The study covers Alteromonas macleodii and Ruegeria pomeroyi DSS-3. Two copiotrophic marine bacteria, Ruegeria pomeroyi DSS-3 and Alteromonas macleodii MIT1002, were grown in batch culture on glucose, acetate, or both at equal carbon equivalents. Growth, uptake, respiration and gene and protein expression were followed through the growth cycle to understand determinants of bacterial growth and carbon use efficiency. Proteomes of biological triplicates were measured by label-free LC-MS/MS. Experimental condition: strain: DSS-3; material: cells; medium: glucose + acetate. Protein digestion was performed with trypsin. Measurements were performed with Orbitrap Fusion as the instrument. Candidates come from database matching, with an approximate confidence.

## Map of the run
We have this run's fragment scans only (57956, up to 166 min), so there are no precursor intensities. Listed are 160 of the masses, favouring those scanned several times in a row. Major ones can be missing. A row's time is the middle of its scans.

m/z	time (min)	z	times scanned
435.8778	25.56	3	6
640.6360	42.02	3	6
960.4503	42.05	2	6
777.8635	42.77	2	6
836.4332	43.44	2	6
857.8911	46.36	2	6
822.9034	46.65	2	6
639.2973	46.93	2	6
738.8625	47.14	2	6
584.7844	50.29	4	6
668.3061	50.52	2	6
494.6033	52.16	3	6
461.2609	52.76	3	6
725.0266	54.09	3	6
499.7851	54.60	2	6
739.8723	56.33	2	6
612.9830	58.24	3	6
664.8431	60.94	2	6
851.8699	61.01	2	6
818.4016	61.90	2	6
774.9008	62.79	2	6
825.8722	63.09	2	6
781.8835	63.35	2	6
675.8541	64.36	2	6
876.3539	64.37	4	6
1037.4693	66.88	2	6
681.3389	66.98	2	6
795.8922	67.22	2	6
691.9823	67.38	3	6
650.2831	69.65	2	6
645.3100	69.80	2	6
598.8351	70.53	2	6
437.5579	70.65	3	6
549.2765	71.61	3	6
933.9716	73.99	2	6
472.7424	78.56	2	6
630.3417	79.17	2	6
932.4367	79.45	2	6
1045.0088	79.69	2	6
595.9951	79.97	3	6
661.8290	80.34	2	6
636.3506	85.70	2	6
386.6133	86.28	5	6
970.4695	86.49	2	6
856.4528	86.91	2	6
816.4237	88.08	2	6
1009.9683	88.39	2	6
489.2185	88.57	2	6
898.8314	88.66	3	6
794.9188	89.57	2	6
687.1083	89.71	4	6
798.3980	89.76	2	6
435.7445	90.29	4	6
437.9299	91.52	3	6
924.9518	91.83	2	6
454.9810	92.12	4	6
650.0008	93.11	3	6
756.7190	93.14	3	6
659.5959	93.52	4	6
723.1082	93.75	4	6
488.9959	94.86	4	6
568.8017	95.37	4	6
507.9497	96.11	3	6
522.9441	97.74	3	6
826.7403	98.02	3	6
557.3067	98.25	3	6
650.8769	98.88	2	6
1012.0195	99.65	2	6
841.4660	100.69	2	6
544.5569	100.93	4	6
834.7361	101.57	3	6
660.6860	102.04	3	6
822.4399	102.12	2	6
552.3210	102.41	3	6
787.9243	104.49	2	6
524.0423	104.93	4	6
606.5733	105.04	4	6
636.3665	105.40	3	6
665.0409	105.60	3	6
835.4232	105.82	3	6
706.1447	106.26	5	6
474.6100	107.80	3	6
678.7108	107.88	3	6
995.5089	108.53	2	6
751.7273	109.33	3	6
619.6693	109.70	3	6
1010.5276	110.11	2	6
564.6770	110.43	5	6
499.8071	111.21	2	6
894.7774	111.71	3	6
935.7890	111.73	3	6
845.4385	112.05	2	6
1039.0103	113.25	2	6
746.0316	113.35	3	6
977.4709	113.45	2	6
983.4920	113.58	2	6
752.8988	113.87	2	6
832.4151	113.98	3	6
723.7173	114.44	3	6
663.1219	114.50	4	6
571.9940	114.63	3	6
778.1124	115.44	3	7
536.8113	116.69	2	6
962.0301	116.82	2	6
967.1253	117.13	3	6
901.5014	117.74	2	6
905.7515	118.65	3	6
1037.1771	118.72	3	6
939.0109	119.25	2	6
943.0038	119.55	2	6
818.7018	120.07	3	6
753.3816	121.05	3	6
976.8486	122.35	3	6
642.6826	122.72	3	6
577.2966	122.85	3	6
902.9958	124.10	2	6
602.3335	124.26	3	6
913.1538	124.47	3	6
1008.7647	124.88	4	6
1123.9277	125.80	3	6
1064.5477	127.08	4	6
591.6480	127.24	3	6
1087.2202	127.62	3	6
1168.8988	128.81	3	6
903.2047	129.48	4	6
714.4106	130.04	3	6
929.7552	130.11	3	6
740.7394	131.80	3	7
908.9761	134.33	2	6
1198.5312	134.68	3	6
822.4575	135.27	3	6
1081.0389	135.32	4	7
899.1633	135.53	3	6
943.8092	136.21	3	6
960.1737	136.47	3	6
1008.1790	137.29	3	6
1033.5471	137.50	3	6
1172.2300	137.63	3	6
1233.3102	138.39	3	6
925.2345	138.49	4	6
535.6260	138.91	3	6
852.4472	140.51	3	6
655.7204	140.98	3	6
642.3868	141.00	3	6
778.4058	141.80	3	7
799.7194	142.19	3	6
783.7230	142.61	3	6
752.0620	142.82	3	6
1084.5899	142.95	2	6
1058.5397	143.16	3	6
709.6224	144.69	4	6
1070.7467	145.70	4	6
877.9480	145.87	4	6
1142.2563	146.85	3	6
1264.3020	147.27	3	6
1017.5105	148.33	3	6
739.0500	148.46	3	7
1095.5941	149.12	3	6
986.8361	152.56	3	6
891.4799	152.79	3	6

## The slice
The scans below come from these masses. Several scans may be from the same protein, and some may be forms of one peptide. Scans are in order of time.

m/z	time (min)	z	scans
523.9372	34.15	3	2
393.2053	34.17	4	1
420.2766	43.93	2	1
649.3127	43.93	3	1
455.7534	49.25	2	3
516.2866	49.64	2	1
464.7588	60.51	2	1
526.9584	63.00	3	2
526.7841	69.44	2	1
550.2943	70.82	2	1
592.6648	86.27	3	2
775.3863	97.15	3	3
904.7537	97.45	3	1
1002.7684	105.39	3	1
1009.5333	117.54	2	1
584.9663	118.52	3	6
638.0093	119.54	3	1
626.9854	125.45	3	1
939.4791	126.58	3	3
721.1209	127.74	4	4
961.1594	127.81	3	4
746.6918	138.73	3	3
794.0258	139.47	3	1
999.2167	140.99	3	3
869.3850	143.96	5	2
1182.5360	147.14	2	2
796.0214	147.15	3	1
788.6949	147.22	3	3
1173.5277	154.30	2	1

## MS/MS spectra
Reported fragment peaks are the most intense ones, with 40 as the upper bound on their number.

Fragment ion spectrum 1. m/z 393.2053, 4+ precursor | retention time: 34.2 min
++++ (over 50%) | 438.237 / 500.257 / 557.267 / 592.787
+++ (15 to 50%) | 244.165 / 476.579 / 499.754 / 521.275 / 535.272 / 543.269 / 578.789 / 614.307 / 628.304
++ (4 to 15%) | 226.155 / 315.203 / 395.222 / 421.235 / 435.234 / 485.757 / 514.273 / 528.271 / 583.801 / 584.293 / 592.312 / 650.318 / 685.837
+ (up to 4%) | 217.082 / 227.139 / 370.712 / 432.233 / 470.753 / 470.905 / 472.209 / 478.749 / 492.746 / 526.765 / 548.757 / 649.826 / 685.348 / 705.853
Proposed peptides:
1. AADERLQGREEAPK - 99%
Source protein: Glutamyl-tRNA(Gln) amidotransferase subunit A (gatA, Q5LP80)
Peak labels: y13^3 at 500.257, y11^3 at 438.237, y12^3 at 476.579, b11^2 at 628.304, y2 at 244.165, y2-18 at 226.155, y3 at 315.203, y10^3 at 395.222, y2-17 at 227.139, y12-17^2 at 705.853

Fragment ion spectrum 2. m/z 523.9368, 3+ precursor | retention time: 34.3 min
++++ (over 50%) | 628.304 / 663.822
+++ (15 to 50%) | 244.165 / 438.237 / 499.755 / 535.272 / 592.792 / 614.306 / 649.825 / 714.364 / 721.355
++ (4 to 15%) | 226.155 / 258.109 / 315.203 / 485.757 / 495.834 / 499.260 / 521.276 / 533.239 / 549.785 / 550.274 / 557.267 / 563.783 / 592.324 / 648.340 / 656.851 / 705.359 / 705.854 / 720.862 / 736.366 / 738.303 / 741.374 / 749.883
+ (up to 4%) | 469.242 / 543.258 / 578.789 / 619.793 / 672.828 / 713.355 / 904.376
The same neutral mass as scan 1, at another charge and at about the same time. The peaks in common include that scan's b11^2, y2, y3 and y11^3.
Proposed peptides:
1. AADERLQGREEAPK - 99%
Source protein: Glutamyl-tRNA(Gln) amidotransferase subunit A (gatA, Q5LP80)
Peak labels: b11^2 at 628.304, b12^2 at 663.822, y2 at 244.165, y11^3 at 438.237, y12^2 at 714.364, y11^2 at 656.851, y13^2 at 749.883, y2-18 at 226.155, y12-17^2 at 705.854, y3 at 315.203, b10^2 at 563.783, y13-17^2 at 741.374, y11-17^2 at 648.340, y10^2 at 592.324, b9^2 at 499.260, y12-18^2 at 705.359, b3 at 258.109, b11-17^2 at 619.793

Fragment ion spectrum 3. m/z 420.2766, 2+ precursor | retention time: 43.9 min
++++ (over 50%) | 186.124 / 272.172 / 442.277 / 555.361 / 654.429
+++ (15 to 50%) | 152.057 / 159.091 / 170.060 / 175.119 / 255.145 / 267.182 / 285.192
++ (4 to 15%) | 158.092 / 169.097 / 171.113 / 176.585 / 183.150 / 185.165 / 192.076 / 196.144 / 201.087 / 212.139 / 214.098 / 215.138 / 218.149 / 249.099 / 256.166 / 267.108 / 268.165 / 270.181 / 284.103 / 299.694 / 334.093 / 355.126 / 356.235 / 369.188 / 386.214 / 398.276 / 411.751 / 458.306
Proposed peptides:
1. GKVIGIPR - 99%
Source protein: Glutamyl-tRNA(Gln) amidotransferase subunit A (gatA, Q5LP80)
Peak labels: y5 at 555.361, y6 at 654.429, y4 at 442.277, y2 at 272.172, b2 at 186.124, y1 at 175.119, y2-17 at 255.145, b3 at 285.192, b3-18 at 267.182, b2-17 at 169.097, y1-17 at 158.092, int. VIG at 270.181, b4 at 398.276, int. IG at 171.113, b3-17 at 268.165

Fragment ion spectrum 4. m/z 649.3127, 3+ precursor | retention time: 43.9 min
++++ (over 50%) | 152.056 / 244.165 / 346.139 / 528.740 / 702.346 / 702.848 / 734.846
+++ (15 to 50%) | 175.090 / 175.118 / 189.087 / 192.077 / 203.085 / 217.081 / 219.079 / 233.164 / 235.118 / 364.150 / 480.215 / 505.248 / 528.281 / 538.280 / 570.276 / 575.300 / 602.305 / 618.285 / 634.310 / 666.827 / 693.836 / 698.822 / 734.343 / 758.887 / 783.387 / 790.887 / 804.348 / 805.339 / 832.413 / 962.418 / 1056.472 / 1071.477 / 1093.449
Proposed peptides:
1. DTFIAEQGHGM[Oxidation]GRPGQAR isolated at M+2 - 95%
Source protein: Phenazine biosynthesis protein, PhzF family (SPO0897, Q5LV05)
Peak labels: y14-64^2 iso1 at 702.848, y14-64^2 at 702.346, b3-18 at 346.139, b10^2 at 528.740, y14^2 iso1 at 734.846, y14^2 at 734.343, y1 at 175.118, y15-64^2 at 758.887, y13-64^2 at 666.827, b10 at 1056.472, b3 at 364.150, y15^2 at 790.887, b2 at 217.081, y13^2 at 698.822, a2 at 189.087, y12-64^2 at 602.305, y12^2 at 634.310, y5 at 528.281, y11-64^2 at 538.280, y11^2 at 570.276

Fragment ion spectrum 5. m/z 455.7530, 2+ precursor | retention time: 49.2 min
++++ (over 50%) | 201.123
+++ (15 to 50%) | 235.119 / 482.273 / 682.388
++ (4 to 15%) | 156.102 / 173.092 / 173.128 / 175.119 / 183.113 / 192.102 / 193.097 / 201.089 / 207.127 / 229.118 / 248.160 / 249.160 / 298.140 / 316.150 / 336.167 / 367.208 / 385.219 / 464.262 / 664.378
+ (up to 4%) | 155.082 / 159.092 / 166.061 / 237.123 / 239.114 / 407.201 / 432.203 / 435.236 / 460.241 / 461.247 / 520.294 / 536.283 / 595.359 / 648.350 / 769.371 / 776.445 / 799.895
Proposed peptides:
1. DISLPHTK - 99%
Source protein: Glutamyl-tRNA(Gln) amidotransferase subunit A (gatA, Q5LP80)
Peak labels: a2 at 201.123, y4 at 482.273, int. PH at 235.119, y6 at 682.388, y4-18 at 464.262, b2 at 229.118, b3-18 at 298.140, y3 at 385.219, y2 at 248.160, int. PHT at 336.167, y6-18 at 664.378, y3-18 at 367.208, b3 at 316.150, int. SLPH at 435.236, int. HT at 239.114, y5 at 595.359

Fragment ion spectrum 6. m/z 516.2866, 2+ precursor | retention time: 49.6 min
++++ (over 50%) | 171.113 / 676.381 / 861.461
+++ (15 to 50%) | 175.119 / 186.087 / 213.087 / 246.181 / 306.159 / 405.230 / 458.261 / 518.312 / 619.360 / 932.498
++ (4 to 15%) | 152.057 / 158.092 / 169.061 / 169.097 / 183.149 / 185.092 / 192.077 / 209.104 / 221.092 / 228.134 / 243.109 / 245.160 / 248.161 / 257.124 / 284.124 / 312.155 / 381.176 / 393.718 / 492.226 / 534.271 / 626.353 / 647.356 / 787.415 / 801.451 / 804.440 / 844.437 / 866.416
Proposed peptides:
1. VAGQGTIVMR - 99%
Source protein: Phenazine biosynthesis protein, PhzF family (SPO0897, Q5LV05)
Peak labels: y6 at 676.381, y8 at 861.461, b2 at 171.113, y9 at 932.498, y1 at 175.119, y3 at 405.230, y2 at 306.159, y4 at 518.312, y5 at 619.360, int. GQ at 186.087, y7 at 804.440, y8-17 at 844.437, y7-18^2 at 393.718, int. AGQ at 257.124, int. GQG at 243.109, y7-17 at 787.415, b3 at 228.134, y1-17 at 158.092

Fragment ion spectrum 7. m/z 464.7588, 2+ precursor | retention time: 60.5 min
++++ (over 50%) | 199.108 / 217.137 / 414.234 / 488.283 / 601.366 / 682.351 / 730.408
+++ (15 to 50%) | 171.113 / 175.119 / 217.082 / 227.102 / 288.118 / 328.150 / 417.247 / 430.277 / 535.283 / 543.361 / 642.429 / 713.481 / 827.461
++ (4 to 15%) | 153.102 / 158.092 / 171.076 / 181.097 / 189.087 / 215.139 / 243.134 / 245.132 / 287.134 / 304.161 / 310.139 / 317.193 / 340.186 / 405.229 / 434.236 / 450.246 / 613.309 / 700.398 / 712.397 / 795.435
Proposed peptides:
1. TPELALER - 50%
2. TPEIALER - 50%
Mass alone cannot separate the I and L versions.
Source protein: Glutamyl-tRNA(Gln) amidotransferase subunit A (gatA, Q5LP80)
Peak labels, taking the likeliest candidate: y5 at 601.366, y6 at 730.408, y4 at 488.283, b2 at 199.108, y7^2 at 414.234, int. PE at 227.102, y1 at 175.119, a2 at 171.113, y7 at 827.461, y3 at 417.247, b3 at 328.150, y6-18 at 712.397, y2 at 304.161, int. PEL at 340.186, y1-17 at 158.092, b3-18 at 310.139, int. EL-28 at 215.139, y2-17 at 287.134, int. EL at 243.134, y7-18^2 at 405.229, b2-18 at 181.097
Further peaks fit a co-eluting peptide: MIFTTTGR (2+), giving b2 at 245.132, y4 at 434.236, y5 at 535.283, y6 at 682.351, y7 at 795.435

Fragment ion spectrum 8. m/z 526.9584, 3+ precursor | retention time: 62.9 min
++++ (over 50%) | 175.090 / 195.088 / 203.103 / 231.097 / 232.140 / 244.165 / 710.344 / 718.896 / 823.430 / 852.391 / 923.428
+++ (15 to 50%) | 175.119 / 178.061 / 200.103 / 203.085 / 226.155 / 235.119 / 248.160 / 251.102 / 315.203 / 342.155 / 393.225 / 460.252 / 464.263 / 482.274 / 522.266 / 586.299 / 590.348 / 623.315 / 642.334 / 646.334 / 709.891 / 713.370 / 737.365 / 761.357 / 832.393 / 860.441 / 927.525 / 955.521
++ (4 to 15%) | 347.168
Proposed peptides:
1. AAGAEIRDISLPHTK - 90%
Source protein: Glutamyl-tRNA(Gln) amidotransferase subunit A (gatA, Q5LP80)
Peak labels: y13^2 at 718.896, y4 at 482.274, y2 at 248.160, y13-18^2 at 709.891, y4-18 at 464.263, b3 at 200.103, y10^2 at 590.348
Further peaks fit a co-eluting peptide: TELSTEAFR (2+), giving y1 at 175.119, b2 at 231.097, y3 at 393.225, y4 at 522.266, y5 at 623.315, y6 at 710.344, y7 at 823.430

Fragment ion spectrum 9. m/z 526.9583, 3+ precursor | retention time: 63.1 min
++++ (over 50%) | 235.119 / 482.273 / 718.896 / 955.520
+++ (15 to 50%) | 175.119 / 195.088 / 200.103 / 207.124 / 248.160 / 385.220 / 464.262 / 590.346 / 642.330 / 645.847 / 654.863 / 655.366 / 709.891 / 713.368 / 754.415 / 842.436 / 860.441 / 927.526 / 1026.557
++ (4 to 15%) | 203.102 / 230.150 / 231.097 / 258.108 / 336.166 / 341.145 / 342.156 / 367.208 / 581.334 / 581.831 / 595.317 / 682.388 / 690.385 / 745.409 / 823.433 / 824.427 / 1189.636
The same precursor as scan 8 and at about the same time. Shared peaks include that scan's b3, y2, y4, y10^2 and y13^2.
Proposed peptides:
1. AAGAEIRDISLPHTK - 99%
Source protein: Glutamyl-tRNA(Gln) amidotransferase subunit A (gatA, Q5LP80)
Peak labels: y13^2 at 718.896, int. PH at 235.119, y4 at 482.273, y13-18^2 at 709.891, y2 at 248.160, y14^2 at 754.415, y4-18 at 464.262, b3 at 200.103, y10^2 at 590.346, int. PH-28 at 207.124, y3 at 385.220, y11^2 iso1 at 655.366, y11^2 at 654.863, int. PHT at 336.166, y10-17^2 at 581.831, y6 at 682.388, y12^2 at 690.385, y3-18 at 367.208, y14-18^2 at 745.409, int. GAE at 258.108, y2-18 at 230.150

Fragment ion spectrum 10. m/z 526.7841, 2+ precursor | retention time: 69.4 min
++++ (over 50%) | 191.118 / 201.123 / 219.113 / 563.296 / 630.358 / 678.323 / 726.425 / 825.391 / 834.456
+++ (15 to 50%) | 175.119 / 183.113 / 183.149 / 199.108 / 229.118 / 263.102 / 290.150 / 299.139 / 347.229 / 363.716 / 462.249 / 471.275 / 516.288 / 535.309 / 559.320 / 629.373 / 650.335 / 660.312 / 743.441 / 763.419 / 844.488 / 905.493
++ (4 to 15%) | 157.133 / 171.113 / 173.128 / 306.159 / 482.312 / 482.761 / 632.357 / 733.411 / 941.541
Proposed peptides:
1. FAALDSTSLK - 99%
Source protein: Uncharacterized protein (SPO1808, Q5LSG0)
Peak labels: a2 at 191.118, b2 at 219.113, y8 at 834.456, y6 at 650.335, y7 at 763.419, y5 at 535.309, y9 at 905.493, b3 at 290.150, y3 at 347.229

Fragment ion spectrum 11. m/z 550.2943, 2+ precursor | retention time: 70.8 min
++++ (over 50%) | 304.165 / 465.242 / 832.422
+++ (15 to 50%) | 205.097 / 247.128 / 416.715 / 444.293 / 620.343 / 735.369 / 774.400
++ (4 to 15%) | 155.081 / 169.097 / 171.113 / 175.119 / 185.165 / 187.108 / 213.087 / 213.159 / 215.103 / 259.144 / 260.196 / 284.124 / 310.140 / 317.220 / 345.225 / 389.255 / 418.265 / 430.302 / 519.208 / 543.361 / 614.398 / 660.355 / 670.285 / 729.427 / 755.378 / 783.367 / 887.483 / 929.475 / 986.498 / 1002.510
Proposed peptides:
1. LGPPDAMTGIK - 99%
Source protein: Phenazine biosynthesis protein, PhzF family (SPO0897, Q5LV05)
Peak labels: y8 at 832.422, y9^2 at 465.242, y8^2 at 416.715, y7 at 735.369, y6 at 620.343, y10 at 986.498, int. GP at 155.081, y4 at 418.265, b2 at 171.113, int. PDA at 284.124, y9 at 929.475, y2 at 260.196, b8 at 783.367, a8 at 755.378, int. PD at 213.087, int. PPD at 310.140, y3 at 317.220
Further peaks fit a co-eluting peptide: VDINDDGIIK (2+), giving b2 at 215.103, y4 at 430.302, y6 at 660.355, y7 at 774.400, y8 at 887.483, y9 at 1002.510

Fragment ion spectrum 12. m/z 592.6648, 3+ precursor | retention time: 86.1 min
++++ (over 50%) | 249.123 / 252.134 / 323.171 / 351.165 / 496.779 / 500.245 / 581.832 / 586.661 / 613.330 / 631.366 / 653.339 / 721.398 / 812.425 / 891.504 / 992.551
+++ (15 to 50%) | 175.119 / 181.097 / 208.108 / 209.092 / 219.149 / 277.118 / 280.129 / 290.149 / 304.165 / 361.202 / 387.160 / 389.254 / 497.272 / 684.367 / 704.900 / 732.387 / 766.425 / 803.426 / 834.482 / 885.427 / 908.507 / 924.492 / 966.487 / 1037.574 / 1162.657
Proposed peptides:
1. QPAAFVGITGIKPTYGR - 99%
Source protein: Glutamyl-tRNA(Gln) amidotransferase subunit A (gatA, Q5LP80)
Peak labels: y11^2 at 581.832, y9 at 992.551, b4-17 at 351.165, y6 at 721.398, y12^2 at 631.366, y8 at 891.504, b7-18 at 653.339, y9^2 at 496.779, prec-18^3 at 586.661, b10-18 at 924.492, b2-18 at 208.108, y11 at 1162.657, y13^2 at 704.900, b2-17 at 209.092, b11-18 at 1037.574, y1 at 175.119, b3-17 at 280.129, int. FVG at 304.165, y7 at 834.482, b8-18 at 766.425, int. AAF at 290.149, y6^2 at 361.202
Further peaks fit a co-eluting peptide: RDDLIAQYADDLKNK (3+), giving b3 at 387.160, b4 at 500.245, b5 at 613.330, b6 at 684.367, y6 at 732.387, y7 at 803.426, b7 at 812.425, y8 at 966.487

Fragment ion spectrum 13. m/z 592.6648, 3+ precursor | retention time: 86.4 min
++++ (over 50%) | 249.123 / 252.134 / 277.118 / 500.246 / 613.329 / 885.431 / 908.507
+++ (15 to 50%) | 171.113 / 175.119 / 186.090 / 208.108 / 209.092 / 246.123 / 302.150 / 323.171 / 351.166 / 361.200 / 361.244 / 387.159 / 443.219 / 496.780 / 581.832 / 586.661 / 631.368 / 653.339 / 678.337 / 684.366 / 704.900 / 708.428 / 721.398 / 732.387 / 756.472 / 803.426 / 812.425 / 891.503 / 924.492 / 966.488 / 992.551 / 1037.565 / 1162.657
The same precursor as scan 12 and at about the same time. Shared peaks include scan 12's y6^2, y8, y9, y9^2, y11, y11^2, y12^2 and y13^2.
Proposed peptides:
1. QPAAFVGITGIKPTYGR - 90%
Source protein: Glutamyl-tRNA(Gln) amidotransferase subunit A (gatA, Q5LP80)
Peak labels: y11^2 at 581.832, b4-17 at 351.166, y9 at 992.551, y6 at 721.398, y8 at 891.503, b7-18 at 653.339, y12^2 at 631.368, b10-18 at 924.492, y9^2 at 496.780, b2-18 at 208.108, y1 at 175.119, prec-18^3 at 586.661, y11 at 1162.657, b2-17 at 209.092, y6^2 at 361.200, y13^2 at 704.900
Further peaks fit a co-eluting peptide: RDDLIAQYADDLKNK (3+), giving b3 at 387.159, b4 at 500.246, b5 at 613.329, b6 at 684.366, y6 at 732.387, y7 at 803.426, b7 at 812.425, y8 at 966.488

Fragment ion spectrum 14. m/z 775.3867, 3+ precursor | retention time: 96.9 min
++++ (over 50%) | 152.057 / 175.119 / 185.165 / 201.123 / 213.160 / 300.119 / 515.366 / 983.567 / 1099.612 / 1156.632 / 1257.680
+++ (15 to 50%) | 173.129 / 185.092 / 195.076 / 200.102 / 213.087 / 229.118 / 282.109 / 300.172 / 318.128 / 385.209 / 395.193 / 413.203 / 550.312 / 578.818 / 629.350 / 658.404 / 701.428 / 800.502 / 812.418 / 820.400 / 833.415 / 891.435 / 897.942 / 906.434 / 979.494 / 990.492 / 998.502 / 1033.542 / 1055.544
Proposed peptides:
1. ETSLVEC[Carbamidomethyl]TFTGPSDVADLKVR - 99%
Source protein: Phenazine biosynthesis protein, PhzF family (SPO0897, Q5LV05)
Peak labels: y11 at 1156.632, y1 at 175.119, y10 at 1099.612, b3-18 at 300.119, y12 at 1257.680, int. SL at 201.123, y4 at 515.366, int. LV at 213.160, int. LV-28 at 185.165, b4-18 at 413.203, y6 at 701.428, y7 at 800.502, y11^2 at 578.818, int. VE at 229.118, b2-18 at 213.087, y16^2 at 897.942, y10^2 at 550.312, int. PS at 185.092, int. SL-28 at 173.129, y12^2 at 629.350, y15^2 at 833.415, b3 at 318.128

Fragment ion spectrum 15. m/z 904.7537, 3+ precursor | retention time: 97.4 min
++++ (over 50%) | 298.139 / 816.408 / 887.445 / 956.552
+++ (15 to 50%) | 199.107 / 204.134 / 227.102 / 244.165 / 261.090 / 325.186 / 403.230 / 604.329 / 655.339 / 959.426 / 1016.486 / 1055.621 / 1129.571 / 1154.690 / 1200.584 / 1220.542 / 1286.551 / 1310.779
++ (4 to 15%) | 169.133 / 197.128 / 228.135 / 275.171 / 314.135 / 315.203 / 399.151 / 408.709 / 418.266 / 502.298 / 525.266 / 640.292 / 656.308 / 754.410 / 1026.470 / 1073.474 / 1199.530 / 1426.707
Proposed peptides:
1. MEPVQAEDEGLSPEALEAPDGETLGK - 90%
Source protein: DNA-binding protein, putative (SPOA0056, Q5LLH1)
Peak labels: y8 at 816.408, int. PEA at 298.139, y9 at 887.445, y10 at 1016.486, int. PVQ at 325.186, y6 at 604.329, y2 at 204.134, y11 at 1129.571, b12 at 1286.551, b2 at 261.090, y8^2 at 408.709, y4 at 418.266, int. SPE at 314.135, b6 at 656.308, int. PDGE at 399.151, int. PVQAE at 525.266, int. PVQAED at 640.292, y14 at 1426.707, b11 at 1199.530
Further peaks fit a co-eluting peptide: AAVQEGVVVGGGVALVQAGK (2+), giving y3 at 275.171, y4 at 403.230, y5 at 502.298, b7 at 655.339, b8 at 754.410, y11 at 956.552, y12 at 1055.621, y13 at 1154.690, y15 at 1310.779

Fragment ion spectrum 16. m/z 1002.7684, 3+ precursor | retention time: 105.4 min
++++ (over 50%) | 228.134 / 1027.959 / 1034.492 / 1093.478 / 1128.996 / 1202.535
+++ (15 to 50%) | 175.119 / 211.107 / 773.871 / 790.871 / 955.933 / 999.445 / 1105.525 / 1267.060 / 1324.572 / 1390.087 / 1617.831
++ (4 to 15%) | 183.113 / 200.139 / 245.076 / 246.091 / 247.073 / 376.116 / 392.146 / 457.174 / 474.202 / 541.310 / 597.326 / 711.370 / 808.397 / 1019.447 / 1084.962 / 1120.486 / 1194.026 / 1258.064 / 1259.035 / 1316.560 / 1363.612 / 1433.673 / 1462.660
Proposed peptides:
1. LNMDEFAMGSSNETSC[Carbamidomethyl]YGNAVNPWRR - 90%
Source protein: Glutamyl-tRNA(Gln) amidotransferase subunit A (gatA, Q5LP80)
Peak labels: y18^2 at 1027.959, y20^2 at 1128.996, y19^2 at 1093.478, b2 at 228.134, y21^2 at 1202.535, y23^2 at 1324.572, y22^2 at 1267.060, y24^2 at 1390.087, y1 at 175.119, y17^2 at 999.445, y16^2 at 955.933, b2-17 at 211.107, y13^2 at 790.871, int. DE at 245.076, y20-17^2 at 1120.486, y4-17 at 597.326, a2 at 200.139, y5-17 at 711.370, int. NM at 246.091, int. MDE at 376.116, b4 at 474.202, y21-17^2 at 1194.026, int. MD at 247.073, y18-17^2 at 1019.447, y19-17^2 at 1084.962, b4-17 at 457.174, y12-17 at 1462.660, int. DEF at 392.146

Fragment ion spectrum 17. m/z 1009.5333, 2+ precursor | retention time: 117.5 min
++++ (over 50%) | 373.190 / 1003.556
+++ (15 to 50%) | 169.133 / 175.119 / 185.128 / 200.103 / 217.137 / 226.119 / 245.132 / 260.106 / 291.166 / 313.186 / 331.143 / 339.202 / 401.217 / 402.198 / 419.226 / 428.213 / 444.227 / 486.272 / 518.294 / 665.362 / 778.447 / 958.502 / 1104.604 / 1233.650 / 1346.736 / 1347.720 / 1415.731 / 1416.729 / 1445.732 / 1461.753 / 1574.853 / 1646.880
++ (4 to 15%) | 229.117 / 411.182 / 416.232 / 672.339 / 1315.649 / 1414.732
Proposed peptides:
1. LMQALDLETPQLFVQSGK - 99%
Source protein: DNA-binding protein, putative (SPOA0056, Q5LLH1)
Peak labels: y9 at 1003.556, b3 at 373.190, b4 at 444.227, y10 at 1104.604, y5 at 518.294, y4 at 419.226, y11 at 1233.650, y13 at 1461.753, y3 at 291.166, y6 at 665.362, a2 at 217.137, b2 at 245.132, int. PQ at 226.119, int. QA at 200.103, int. MQ at 260.106, int. QALD at 428.213, int. MQA at 331.143, y4-17 at 402.198, y12 at 1346.736, y14 at 1574.853, y7 at 778.447, int. QAL at 313.186, int. PQL at 339.202, int. PQLF at 486.272, y4-18 at 401.217, int. AL at 185.128, int. LD at 229.117, b6 at 672.339, a4 at 416.232

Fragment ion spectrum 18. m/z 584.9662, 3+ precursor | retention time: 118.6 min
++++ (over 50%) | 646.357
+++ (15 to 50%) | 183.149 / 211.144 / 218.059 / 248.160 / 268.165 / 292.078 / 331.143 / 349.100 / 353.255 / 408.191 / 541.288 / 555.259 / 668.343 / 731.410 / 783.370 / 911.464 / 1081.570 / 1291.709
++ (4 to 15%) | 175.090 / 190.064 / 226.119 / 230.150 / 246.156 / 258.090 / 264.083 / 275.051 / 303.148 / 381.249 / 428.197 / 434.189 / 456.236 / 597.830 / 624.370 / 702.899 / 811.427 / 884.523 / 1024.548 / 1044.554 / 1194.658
Proposed peptides:
1. MC[Carbamidomethyl]GLPIGIKDLFC[Carbamidomethyl]TK - 99%
Source protein: Glutamyl-tRNA(Gln) amidotransferase subunit A (gatA, Q5LP80)
Peak labels: y11^2 at 646.357, int. LP-28 at 183.149, y9 at 1081.570, int. C[Carbamidomethyl]G at 218.059, int. GLP at 268.165, int. C[Carbamidomethyl]GL at 331.143, y11 at 1291.709, y7 at 911.464, y6 at 783.370, y3 at 408.191, b3 at 349.100, y9^2 at 541.288, y5 at 668.343, b2 at 292.078, y2 at 248.160, int. LP at 211.144, y13^2 at 731.410, y4 at 555.259, y14^2 at 811.427, int. GLPI at 381.249, a2 at 264.083, y10 at 1194.658, y10^2 at 597.830, y7^2 at 456.236, y8 at 1024.548, y12^2 at 702.899, int. C[Carbamidomethyl]GLP at 428.197, y2-18 at 230.150, int. C[Carbamidomethyl]G-28 at 190.064, int. PIGIKD at 624.370

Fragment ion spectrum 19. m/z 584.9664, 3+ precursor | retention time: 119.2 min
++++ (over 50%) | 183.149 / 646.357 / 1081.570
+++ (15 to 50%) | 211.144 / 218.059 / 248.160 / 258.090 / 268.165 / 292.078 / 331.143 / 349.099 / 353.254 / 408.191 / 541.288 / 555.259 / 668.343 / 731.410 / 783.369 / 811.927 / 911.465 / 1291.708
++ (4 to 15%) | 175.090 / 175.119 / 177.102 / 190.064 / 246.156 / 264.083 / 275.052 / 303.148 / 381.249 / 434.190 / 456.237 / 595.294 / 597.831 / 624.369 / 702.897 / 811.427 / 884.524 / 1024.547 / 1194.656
The same precursor as scan 18. Recurring here: that scan's y9^2, y10, y10^2, y11, y11^2, y12^2, y13^2 and y14^2.
Proposed peptides:
1. MC[Carbamidomethyl]GLPIGIKDLFC[Carbamidomethyl]TK - 99%
Source protein: Glutamyl-tRNA(Gln) amidotransferase subunit A (gatA, Q5LP80)
Peak labels: y11^2 at 646.357, int. LP-28 at 183.149, y9 at 1081.570, int. C[Carbamidomethyl]G at 218.059, int. C[Carbamidomethyl]GL at 331.143, int. GLP at 268.165, y7 at 911.465, y6 at 783.369, y11 at 1291.708, y3 at 408.191, y9^2 at 541.288, b3 at 349.099, b2 at 292.078, y2 at 248.160, int. LP at 211.144, y5 at 668.343, y4 at 555.259, y13^2 at 731.410, y14^2 iso1 at 811.927, int. GLPI at 381.249, a2 at 264.083, y14^2 at 811.427, y10^2 at 597.831, y10 at 1194.656, y7^2 at 456.237, y8 at 1024.547, int. C[Carbamidomethyl]G-28 at 190.064, y12^2 at 702.897, int. PIGIKD at 624.369

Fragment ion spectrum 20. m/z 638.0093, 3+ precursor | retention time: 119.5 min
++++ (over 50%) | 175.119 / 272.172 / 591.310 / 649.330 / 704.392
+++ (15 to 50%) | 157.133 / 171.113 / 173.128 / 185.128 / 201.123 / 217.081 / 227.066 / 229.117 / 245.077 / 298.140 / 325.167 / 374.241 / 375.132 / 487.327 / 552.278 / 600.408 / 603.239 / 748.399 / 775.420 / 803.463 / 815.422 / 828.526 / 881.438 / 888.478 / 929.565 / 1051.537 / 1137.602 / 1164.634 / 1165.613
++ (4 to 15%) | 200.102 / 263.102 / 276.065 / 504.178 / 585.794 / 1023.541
Proposed peptides:
1. ALYRPWTYLVPYVDR - 99%
Source protein: Uncharacterized protein (SPO1808, Q5LSG0)
Peak labels: y5 at 649.330, y1 at 175.119, a2 at 157.133, b8 at 1051.537, b2 at 185.128, y5^2 at 325.167, y6 at 748.399, y4 at 552.278, b7 at 888.478, a8 at 1023.541
Further peaks fit a co-eluting peptide: EDVTDIILNLK (2+), giving b2 at 245.077, y3 at 374.241, y4 at 487.327, y5 at 600.408, y8 at 929.565

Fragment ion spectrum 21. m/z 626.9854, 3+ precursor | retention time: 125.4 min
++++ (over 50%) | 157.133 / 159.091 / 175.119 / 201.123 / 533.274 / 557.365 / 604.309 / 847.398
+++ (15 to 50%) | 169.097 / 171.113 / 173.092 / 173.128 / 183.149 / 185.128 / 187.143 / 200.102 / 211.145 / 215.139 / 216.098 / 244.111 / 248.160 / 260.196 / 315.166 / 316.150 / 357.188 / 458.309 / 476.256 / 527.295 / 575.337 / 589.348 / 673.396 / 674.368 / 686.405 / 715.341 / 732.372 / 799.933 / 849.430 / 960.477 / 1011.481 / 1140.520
Proposed peptides:
1. WGIVAFASSLDQAGPMTK - 99%
Source protein: Glutamyl-tRNA(Gln) amidotransferase subunit A (gatA, Q5LP80)
Peak labels: y5 at 533.274, y6 at 604.309, y8 at 847.398, W immonium at 159.091, int. SL at 201.123, y4 at 476.256, y2 at 248.160, b2 at 244.111, y7-17 at 715.341, int. GI at 171.113, int. SL-28 at 173.128, y7 at 732.372, b5 at 527.295, int. SLD at 316.150, b6 at 674.368, b3 at 357.188, y9 at 960.477, int. QA at 200.102

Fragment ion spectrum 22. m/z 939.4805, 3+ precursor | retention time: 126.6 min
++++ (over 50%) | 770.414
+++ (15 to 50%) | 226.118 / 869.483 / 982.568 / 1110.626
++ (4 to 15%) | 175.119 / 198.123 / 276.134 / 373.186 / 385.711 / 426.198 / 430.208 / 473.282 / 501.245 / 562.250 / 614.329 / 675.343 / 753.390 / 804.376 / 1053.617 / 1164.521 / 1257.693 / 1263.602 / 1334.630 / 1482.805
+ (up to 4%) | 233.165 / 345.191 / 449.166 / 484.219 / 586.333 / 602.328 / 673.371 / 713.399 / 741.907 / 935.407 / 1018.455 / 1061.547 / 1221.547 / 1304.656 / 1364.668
Proposed peptides:
1. IFGDEIEMTQVAPQFGALVPAEQVAR - 99%
Source protein: Phenazine biosynthesis protein, PhzF family (SPO0897, Q5LV05)
Peak labels: y7 at 770.414, int. PQ at 226.118, y8 at 869.483, y11 at 1110.626, y9 at 982.568, y12 at 1257.693, y14 at 1482.805, int. PQFGA at 501.245, int. PQFG at 430.208, int. PQF at 373.186, y7^2 at 385.711, b12 at 1334.630, int. PQFGAL at 614.329, b11 at 1263.602, b5 at 562.250, y1 at 175.119, b10 at 1164.521, int. PQ-28 at 198.123, y4 at 473.282, b7 at 804.376, int. QF at 276.134, int. PAEQ at 426.198, y7-17 at 753.390, y14^2 at 741.907, a2 at 233.165, int. FGDE at 449.166, y5 at 602.328, b9-18 at 1018.455

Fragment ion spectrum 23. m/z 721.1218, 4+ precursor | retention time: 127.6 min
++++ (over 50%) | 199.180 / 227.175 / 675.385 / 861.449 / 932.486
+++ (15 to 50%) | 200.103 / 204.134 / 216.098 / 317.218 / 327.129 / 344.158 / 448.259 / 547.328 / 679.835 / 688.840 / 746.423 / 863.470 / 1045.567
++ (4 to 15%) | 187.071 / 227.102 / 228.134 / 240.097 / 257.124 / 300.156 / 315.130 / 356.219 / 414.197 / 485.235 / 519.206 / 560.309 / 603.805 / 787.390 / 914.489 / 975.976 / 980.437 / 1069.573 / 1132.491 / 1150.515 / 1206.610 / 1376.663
Proposed peptides:
1. ILEGFKPEYESTVSQQLADAGAVMLGK - 99%
Source protein: Glutamyl-tRNA(Gln) amidotransferase subunit A (gatA, Q5LP80)
Peak labels: a2 at 199.180, y10 at 932.486, b2 at 227.175, y9 at 861.449, y7 at 675.385, y4 at 448.259, int. SQ at 216.098, y2 at 204.134, y3 at 317.218, y8 at 746.423, y11 at 1045.567, int. SQQ at 344.158, y5 at 547.328, int. AGA at 200.103, b12-18^2 at 688.840, b12-18 at 1376.663, int. PEYE at 519.206, b10^2 at 603.805, int. QQ at 257.124, int. ADAG at 315.130, int. EG at 187.071, y19-17^2 at 975.976, b10 at 1206.610, b3 at 356.219, b5 at 560.309, int. PE at 227.102, b8 at 914.489, int. GAV at 228.134, int. LEG at 300.156

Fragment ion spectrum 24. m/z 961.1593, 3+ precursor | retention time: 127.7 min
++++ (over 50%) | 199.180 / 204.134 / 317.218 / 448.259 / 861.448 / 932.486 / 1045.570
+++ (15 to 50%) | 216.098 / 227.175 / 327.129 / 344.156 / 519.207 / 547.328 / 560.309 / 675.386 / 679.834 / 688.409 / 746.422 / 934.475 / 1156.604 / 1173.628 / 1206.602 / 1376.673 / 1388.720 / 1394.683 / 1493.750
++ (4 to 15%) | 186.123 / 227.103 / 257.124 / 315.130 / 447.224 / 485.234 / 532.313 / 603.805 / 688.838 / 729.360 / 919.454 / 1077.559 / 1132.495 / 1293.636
Same neutral mass as scan 23, at another charge and at about the same time. Recurring here: that scan's y3, y4, y5, y7, y8, y9, y10 and y11.
Proposed peptides:
1. ILEGFKPEYESTVSQQLADAGAVMLGK - 99%
Source protein: Glutamyl-tRNA(Gln) amidotransferase subunit A (gatA, Q5LP80)
Peak labels: y10 at 932.486, y2 at 204.134, y4 at 448.259, y11 at 1045.570, y9 at 861.448, a2 at 199.180, y3 at 317.218, b2 at 227.175, y8 at 746.422, y7 at 675.386, int. SQ at 216.098, int. SQQ at 344.156, y14 at 1388.720, b13 at 1493.750, b12-18 at 1376.673, y5 at 547.328, y12 at 1173.628, b10 at 1206.602, int. PEYE at 519.207, b12 at 1394.683, y12-17 at 1156.604, b5 at 560.309, int. QQ at 257.124, b9 at 1077.559, int. LEGF at 447.224, b12-18^2 at 688.838, int. ADAG at 315.130, b10^2 at 603.805, a5 at 532.313, int. PE at 227.103, y2-18 at 186.123, b11 at 1293.636

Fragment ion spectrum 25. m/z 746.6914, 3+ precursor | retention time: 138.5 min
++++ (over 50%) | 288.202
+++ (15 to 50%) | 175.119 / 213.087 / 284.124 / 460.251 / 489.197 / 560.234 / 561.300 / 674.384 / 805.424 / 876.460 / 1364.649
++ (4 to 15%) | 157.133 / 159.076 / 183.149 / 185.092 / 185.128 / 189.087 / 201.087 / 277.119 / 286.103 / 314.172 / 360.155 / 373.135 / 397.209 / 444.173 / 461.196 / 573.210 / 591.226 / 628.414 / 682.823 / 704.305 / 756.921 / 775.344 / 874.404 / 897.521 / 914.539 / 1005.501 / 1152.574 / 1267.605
Proposed peptides:
1. DSTSAELAVPDFEAMLTGDIR - 99%
Source protein: Glutamyl-tRNA(Gln) amidotransferase subunit A (gatA, Q5LP80)
Peak labels: y2 at 288.202, y5 at 561.300, y6 at 674.384, int. PD at 213.087, y8 at 876.460, y7 at 805.424, y1 at 175.119, y12 at 1364.649, y4 at 460.251, int. PDFE at 489.197, int. PDFEA at 560.234, int. PDF at 360.155, y9 at 1005.501, b8 at 775.344, int. LA at 185.128, b3-18 at 286.103, y10 at 1152.574, int. AEL at 314.172, int. AE at 201.087, y11 at 1267.605, int. PD-28 at 185.092, y12^2 at 682.823, b4-18 at 373.135, int. LA-28 at 157.133, int. FE at 277.119, b9 at 874.404, int. ST at 189.087, b5-18 at 444.173, b7 at 704.305, b6-18 at 573.210, b6 at 591.226, int. SA at 159.076

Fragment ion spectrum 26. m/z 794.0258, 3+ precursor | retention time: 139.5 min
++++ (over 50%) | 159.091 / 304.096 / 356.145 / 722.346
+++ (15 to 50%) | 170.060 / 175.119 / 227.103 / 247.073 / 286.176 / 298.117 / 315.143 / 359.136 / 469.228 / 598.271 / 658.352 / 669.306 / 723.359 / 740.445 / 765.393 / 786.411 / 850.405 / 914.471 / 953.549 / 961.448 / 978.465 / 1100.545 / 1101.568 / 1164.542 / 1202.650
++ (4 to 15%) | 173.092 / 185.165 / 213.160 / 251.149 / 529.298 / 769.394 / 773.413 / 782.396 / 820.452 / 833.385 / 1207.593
Proposed peptides:
1. MDGMPEEIEALWQQGTEM[Oxidation]LR - 90%
Source protein: Glutamyl-tRNA(Gln) amidotransferase subunit A (gatA, Q5LP80)
Peak labels: W immonium at 159.091, b3 at 304.096, y6 at 722.346, int. PEE at 356.145, y6-64 at 658.352, y1 at 175.119, y7 at 850.405, int. PE at 227.103, y8 at 978.465, y7-64 at 786.411, int. PEEIEA at 669.306, y8-64 at 914.471, b2 at 247.073, int. PEEI at 469.228, y9-64 at 1100.545, y8-17 at 961.448, y9 at 1164.542, int. PEEIE at 598.271, int. WQ at 315.143, y7-17 at 833.385

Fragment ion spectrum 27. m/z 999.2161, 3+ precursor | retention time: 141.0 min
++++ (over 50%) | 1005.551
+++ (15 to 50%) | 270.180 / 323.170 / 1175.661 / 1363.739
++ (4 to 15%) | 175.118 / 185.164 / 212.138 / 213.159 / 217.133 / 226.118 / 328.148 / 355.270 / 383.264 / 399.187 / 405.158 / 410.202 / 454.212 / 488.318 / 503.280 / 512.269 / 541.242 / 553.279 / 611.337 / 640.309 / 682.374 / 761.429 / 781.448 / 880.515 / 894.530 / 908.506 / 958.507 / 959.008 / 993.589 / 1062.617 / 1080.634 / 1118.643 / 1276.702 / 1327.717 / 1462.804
Proposed peptides:
1. VIGLPTEAIVSPPQMVSTGLPFC[Carbamidomethyl]ITVLR - 99%
Source protein: Phenazine biosynthesis protein, PhzF family (SPO0897, Q5LV05)
Peak labels: y8 at 1005.551, y12 at 1363.739, y10 at 1175.661, b3 at 270.180, int. PPQ at 323.170, int. PTEA at 399.187, a4 at 355.270, b8 at 781.448, y17^2 iso1 at 959.008, int. PTEAIV at 611.337, int. PPQMV at 553.279, y8^2 at 503.280, y11 at 1276.702, int. PPQMVS at 640.309, b2 at 213.159, int. PPQM at 454.212, a2 at 185.164, b9 at 894.530, y17^2 at 958.507, y9 at 1118.643, int. PTEAI at 512.269, int. SPPQ at 410.202, y1 at 175.118, b11 at 1080.634, b4 at 383.264, y6 at 761.429, b10 at 993.589, y13 at 1462.804, b11-18 at 1062.617, int. PQ at 226.118, int. PFC[Carbamidomethyl] at 405.158, int. PTE at 328.148, y4 at 488.318, y12^2 at 682.374, y7 at 908.506

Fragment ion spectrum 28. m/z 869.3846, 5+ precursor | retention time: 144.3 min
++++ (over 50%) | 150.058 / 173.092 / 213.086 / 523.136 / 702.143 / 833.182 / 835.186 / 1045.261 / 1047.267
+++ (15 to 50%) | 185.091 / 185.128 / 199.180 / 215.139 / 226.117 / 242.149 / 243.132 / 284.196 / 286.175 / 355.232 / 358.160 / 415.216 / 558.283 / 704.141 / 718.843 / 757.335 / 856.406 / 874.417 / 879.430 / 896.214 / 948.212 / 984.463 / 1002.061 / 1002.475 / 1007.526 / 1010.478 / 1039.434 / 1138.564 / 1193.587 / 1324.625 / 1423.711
Proposed peptides: unidentified

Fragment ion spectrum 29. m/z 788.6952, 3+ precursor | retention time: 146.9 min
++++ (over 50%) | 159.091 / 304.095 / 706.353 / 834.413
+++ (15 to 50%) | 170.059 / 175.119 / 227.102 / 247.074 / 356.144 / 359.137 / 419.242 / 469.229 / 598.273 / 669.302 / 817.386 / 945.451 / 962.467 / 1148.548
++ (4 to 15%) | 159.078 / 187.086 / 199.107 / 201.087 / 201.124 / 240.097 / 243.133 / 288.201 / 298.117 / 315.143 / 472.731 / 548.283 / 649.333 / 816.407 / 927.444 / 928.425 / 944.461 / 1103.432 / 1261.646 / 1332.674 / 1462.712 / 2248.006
Against scan 26, this peptide measures about 15.99 Da lighter. Shared peaks include scan 26's b2, b3 and y1. Shifted by that mass: scan 26's y6 to 706.353, y7 to 834.413, y8 to 962.467, y9 to 1148.548.
Proposed peptides:
1. MDGMPEEIEALWQQGTEMLR - 99%
Source protein: Glutamyl-tRNA(Gln) amidotransferase subunit A (gatA, Q5LP80)
Peak labels: W immonium at 159.091, y6 at 706.353, y7 at 834.413, b3 at 304.095, int. PEE at 356.144, y8 at 962.467, y1 at 175.119, y9 at 1148.548, y8-17 at 945.451, int. PEEI at 469.229, int. PE at 227.102, y7-17 at 817.386, b2 at 247.074, y3 at 419.242, int. PEEIE at 598.273, int. EA at 201.087, int. WQ at 315.143, y5 at 649.333, y11 at 1332.674, y10 at 1261.646, y2 at 288.201, int. PE-28 at 199.107, y4 at 548.283, y8-18^2 at 472.731, y8-18 at 944.461, y7-18 at 816.407, int. EI at 243.133, int. GT at 159.078, b10 at 1103.432

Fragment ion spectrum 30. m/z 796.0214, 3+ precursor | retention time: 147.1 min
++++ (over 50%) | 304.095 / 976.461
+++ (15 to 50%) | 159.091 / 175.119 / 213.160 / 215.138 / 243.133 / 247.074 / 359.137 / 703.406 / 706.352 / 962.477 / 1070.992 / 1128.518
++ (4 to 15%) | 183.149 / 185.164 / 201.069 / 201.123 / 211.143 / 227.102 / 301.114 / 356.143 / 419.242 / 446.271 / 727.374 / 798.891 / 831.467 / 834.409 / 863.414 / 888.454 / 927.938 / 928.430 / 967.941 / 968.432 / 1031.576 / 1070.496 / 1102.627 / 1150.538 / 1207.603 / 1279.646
Compared with scan 29, the neutral mass is about 21.98 Da heavier. Recurring here: that scan's b2, b3, y1, y3, y6, y7 and y8.
Proposed peptides:
1. MDGMPEEIEALWQQGTEMLR + a sodium ion in place of a proton (+21.982 Da) (site open) - 90%
Source protein: Glutamyl-tRNA(Gln) amidotransferase subunit A (gatA, Q5LP80)
Peak labels: y16^2 at 976.461, b3 at 304.095, y1 at 175.119, b2 at 247.074, y18^2 iso1 at 1070.992, W immonium at 159.091, int. EI-28 at 215.138, y6 at 706.352, int. EI at 243.133, y8 at 962.477, int. PEE at 356.143, y7 at 834.409, y18^2 at 1070.496, int. PE at 227.102, y14^2 at 863.414, y13^2 at 798.891, y15^2 at 927.938, y16-17^2 at 967.941, y3 at 419.242

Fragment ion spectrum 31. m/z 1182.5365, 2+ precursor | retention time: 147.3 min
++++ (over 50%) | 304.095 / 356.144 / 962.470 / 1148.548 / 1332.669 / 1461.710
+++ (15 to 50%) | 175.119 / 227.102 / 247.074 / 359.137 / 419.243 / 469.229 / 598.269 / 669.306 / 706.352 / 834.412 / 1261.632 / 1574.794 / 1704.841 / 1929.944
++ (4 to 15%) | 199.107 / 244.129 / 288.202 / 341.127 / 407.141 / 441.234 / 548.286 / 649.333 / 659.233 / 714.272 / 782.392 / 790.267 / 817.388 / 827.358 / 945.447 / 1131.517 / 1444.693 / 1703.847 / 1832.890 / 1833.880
Same neutral mass as scan 29, in a different charge state and at about the same time. Shared peaks include scan 29's y4, y5, y6, y7, y8, y9, y10 and y11.
Proposed peptides:
1. MDGMPEEIEALWQQGTEMLR - 99%
Source protein: Glutamyl-tRNA(Gln) amidotransferase subunit A (gatA, Q5LP80)
Peak labels: b3 at 304.095, y9 at 1148.548, int. PEE at 356.144, y12 at 1461.710, y8 at 962.470, y11 at 1332.669, y10 at 1261.632, y16 at 1929.944, int. PE at 227.102, y6 at 706.352, y13 at 1574.794, y7 at 834.412, int. PEEI at 469.229, int. PEEIEA at 669.306, int. PEEIE at 598.269, y14 iso1 at 1704.841, y1 at 175.119, y3 at 419.243, b2 at 247.074, y14 at 1703.847, int. PE-28 at 199.107, y8-17 at 945.447, y4 at 548.286, y2 at 288.202, y15 iso1 at 1833.880, y7-17 at 817.388, b7 at 790.267, y15 at 1832.890, y12-17 at 1444.693, y9-17 at 1131.517, y5 at 649.333

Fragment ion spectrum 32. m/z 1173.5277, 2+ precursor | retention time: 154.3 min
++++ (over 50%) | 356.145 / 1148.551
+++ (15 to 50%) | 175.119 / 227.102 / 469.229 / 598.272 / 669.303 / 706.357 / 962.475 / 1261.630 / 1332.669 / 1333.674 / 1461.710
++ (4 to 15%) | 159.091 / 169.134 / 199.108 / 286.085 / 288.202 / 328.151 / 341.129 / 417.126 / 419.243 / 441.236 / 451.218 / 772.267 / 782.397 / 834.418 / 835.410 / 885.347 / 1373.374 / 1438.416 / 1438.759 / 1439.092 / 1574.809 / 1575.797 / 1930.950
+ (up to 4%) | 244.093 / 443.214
Compared with scan 31, the neutral mass is about 18.02 Da lighter. Shared peaks include that scan's y6, y7, y8, y9, y10, y11, y12 and y13. Shifted by that mass: scan 31's b3 to 286.085, b7 to 772.267.
Proposed peptides:
1. MD[Dehydrated]GMPEEIEALWQQGTEMLR - 85%
2. something else - 15%
Source protein: Glutamyl-tRNA(Gln) amidotransferase subunit A (gatA, Q5LP80)
Peak labels: int. PEE at 356.145, y9 at 1148.551, int. PE at 227.102, y12 at 1461.710, y8 at 962.475, y10 at 1261.630, y6 at 706.357, int. PEEI at 469.229, y11 iso1 at 1333.674, int. PEEIE at 598.272, y11 at 1332.669, y1 at 175.119, b7 at 772.267, y3 at 419.243, y7 at 834.418, int. PE-28 at 199.108, b3 at 286.085, b8 at 885.347, y13 at 1574.809, b4 at 417.126, W immonium at 159.091, y2 at 288.202, int. EIEA at 443.214

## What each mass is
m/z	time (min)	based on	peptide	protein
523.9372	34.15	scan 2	AADERLQGREEAPK	gatA
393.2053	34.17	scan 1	AADERLQGREEAPK	gatA
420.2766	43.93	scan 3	GKVIGIPR	gatA
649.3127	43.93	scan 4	DTFIAEQGHGM[Oxidation]GRPGQAR isolated at M+2	Phenazine biosynthesis protein, PhzF family (Q5LV05)
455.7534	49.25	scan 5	DISLPHTK	gatA
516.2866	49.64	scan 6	VAGQGTIVMR	Phenazine biosynthesis protein, PhzF family (Q5LV05)
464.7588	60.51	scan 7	TPELALER (I or L uncertain)	gatA
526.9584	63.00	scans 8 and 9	AAGAEIRDISLPHTK	gatA
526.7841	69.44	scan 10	FAALDSTSLK	Uncharacterized protein (Q5LSG0)
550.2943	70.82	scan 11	LGPPDAMTGIK	Phenazine biosynthesis protein, PhzF family (Q5LV05)
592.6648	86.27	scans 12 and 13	QPAAFVGITGIKPTYGR	gatA
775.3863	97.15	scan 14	ETSLVEC[Carbamidomethyl]TFTGPSDVADLKVR	Phenazine biosynthesis protein, PhzF family (Q5LV05)
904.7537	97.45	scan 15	MEPVQAEDEGLSPEALEAPDGETLGK	DNA-binding protein, putative (Q5LLH1)
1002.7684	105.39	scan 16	LNMDEFAMGSSNETSC[Carbamidomethyl]YGNAVNPWRR	gatA
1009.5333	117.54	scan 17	LMQALDLETPQLFVQSGK	DNA-binding protein, putative (Q5LLH1)
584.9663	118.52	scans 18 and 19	MC[Carbamidomethyl]GLPIGIKDLFC[Carbamidomethyl]TK	gatA
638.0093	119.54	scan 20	ALYRPWTYLVPYVDR	Uncharacterized protein (Q5LSG0)
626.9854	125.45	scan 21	WGIVAFASSLDQAGPMTK	gatA
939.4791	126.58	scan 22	IFGDEIEMTQVAPQFGALVPAEQVAR	Phenazine biosynthesis protein, PhzF family (Q5LV05)
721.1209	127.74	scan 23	ILEGFKPEYESTVSQQLADAGAVMLGK	gatA
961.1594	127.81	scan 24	ILEGFKPEYESTVSQQLADAGAVMLGK	gatA
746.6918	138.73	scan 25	DSTSAELAVPDFEAMLTGDIR	gatA
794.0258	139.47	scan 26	MDGMPEEIEALWQQGTEM[Oxidation]LR	gatA
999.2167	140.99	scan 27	VIGLPTEAIVSPPQMVSTGLPFC[Carbamidomethyl]ITVLR	Phenazine biosynthesis protein, PhzF family (Q5LV05)
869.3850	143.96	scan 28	no label	-
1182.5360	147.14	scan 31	MDGMPEEIEALWQQGTEMLR	gatA
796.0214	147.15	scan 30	MDGMPEEIEALWQQGTEMLR with a sodium ion in place of a proton (+21.982 Da); the site is not settled	gatA
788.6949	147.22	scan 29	MDGMPEEIEALWQQGTEMLR	gatA
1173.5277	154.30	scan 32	MD[Dehydrated]GMPEEIEALWQQGTEMLR	gatA

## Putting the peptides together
- Scans 1, 2, 3, 5, 7, 8, 9, 12, 13, 16, 18, 19, 21, 23, 24, 25, 26, 29, 30, 31 and 32: 12 peptides of Glutamyl-tRNA(Gln) amidotransferase subunit A (gatA, Q5LP80). These scans cover residues 47-54, 57-85, 95-147, 186-202, 206-223, 242-270 and 274-308 of its 496 residues.
- Scans 4, 6, 11, 14, 22 and 27: 6 peptides of Phenazine biosynthesis protein, PhzF family (SPO0897, Q5LV05). These scans cover residues 42-62, 108-161, 244-261 and 265-285 of its 292 residues.
- Scans 10 and 20: 2 peptides of Uncharacterized protein (SPO1808, Q5LSG0). These scans cover residues 87-111 of its 183 residues.
- Scans 15 and 17: 2 peptides of DNA-binding protein, putative (SPOA0056, Q5LLH1). These scans cover residues 1-26 and 71-88 of its 204 residues.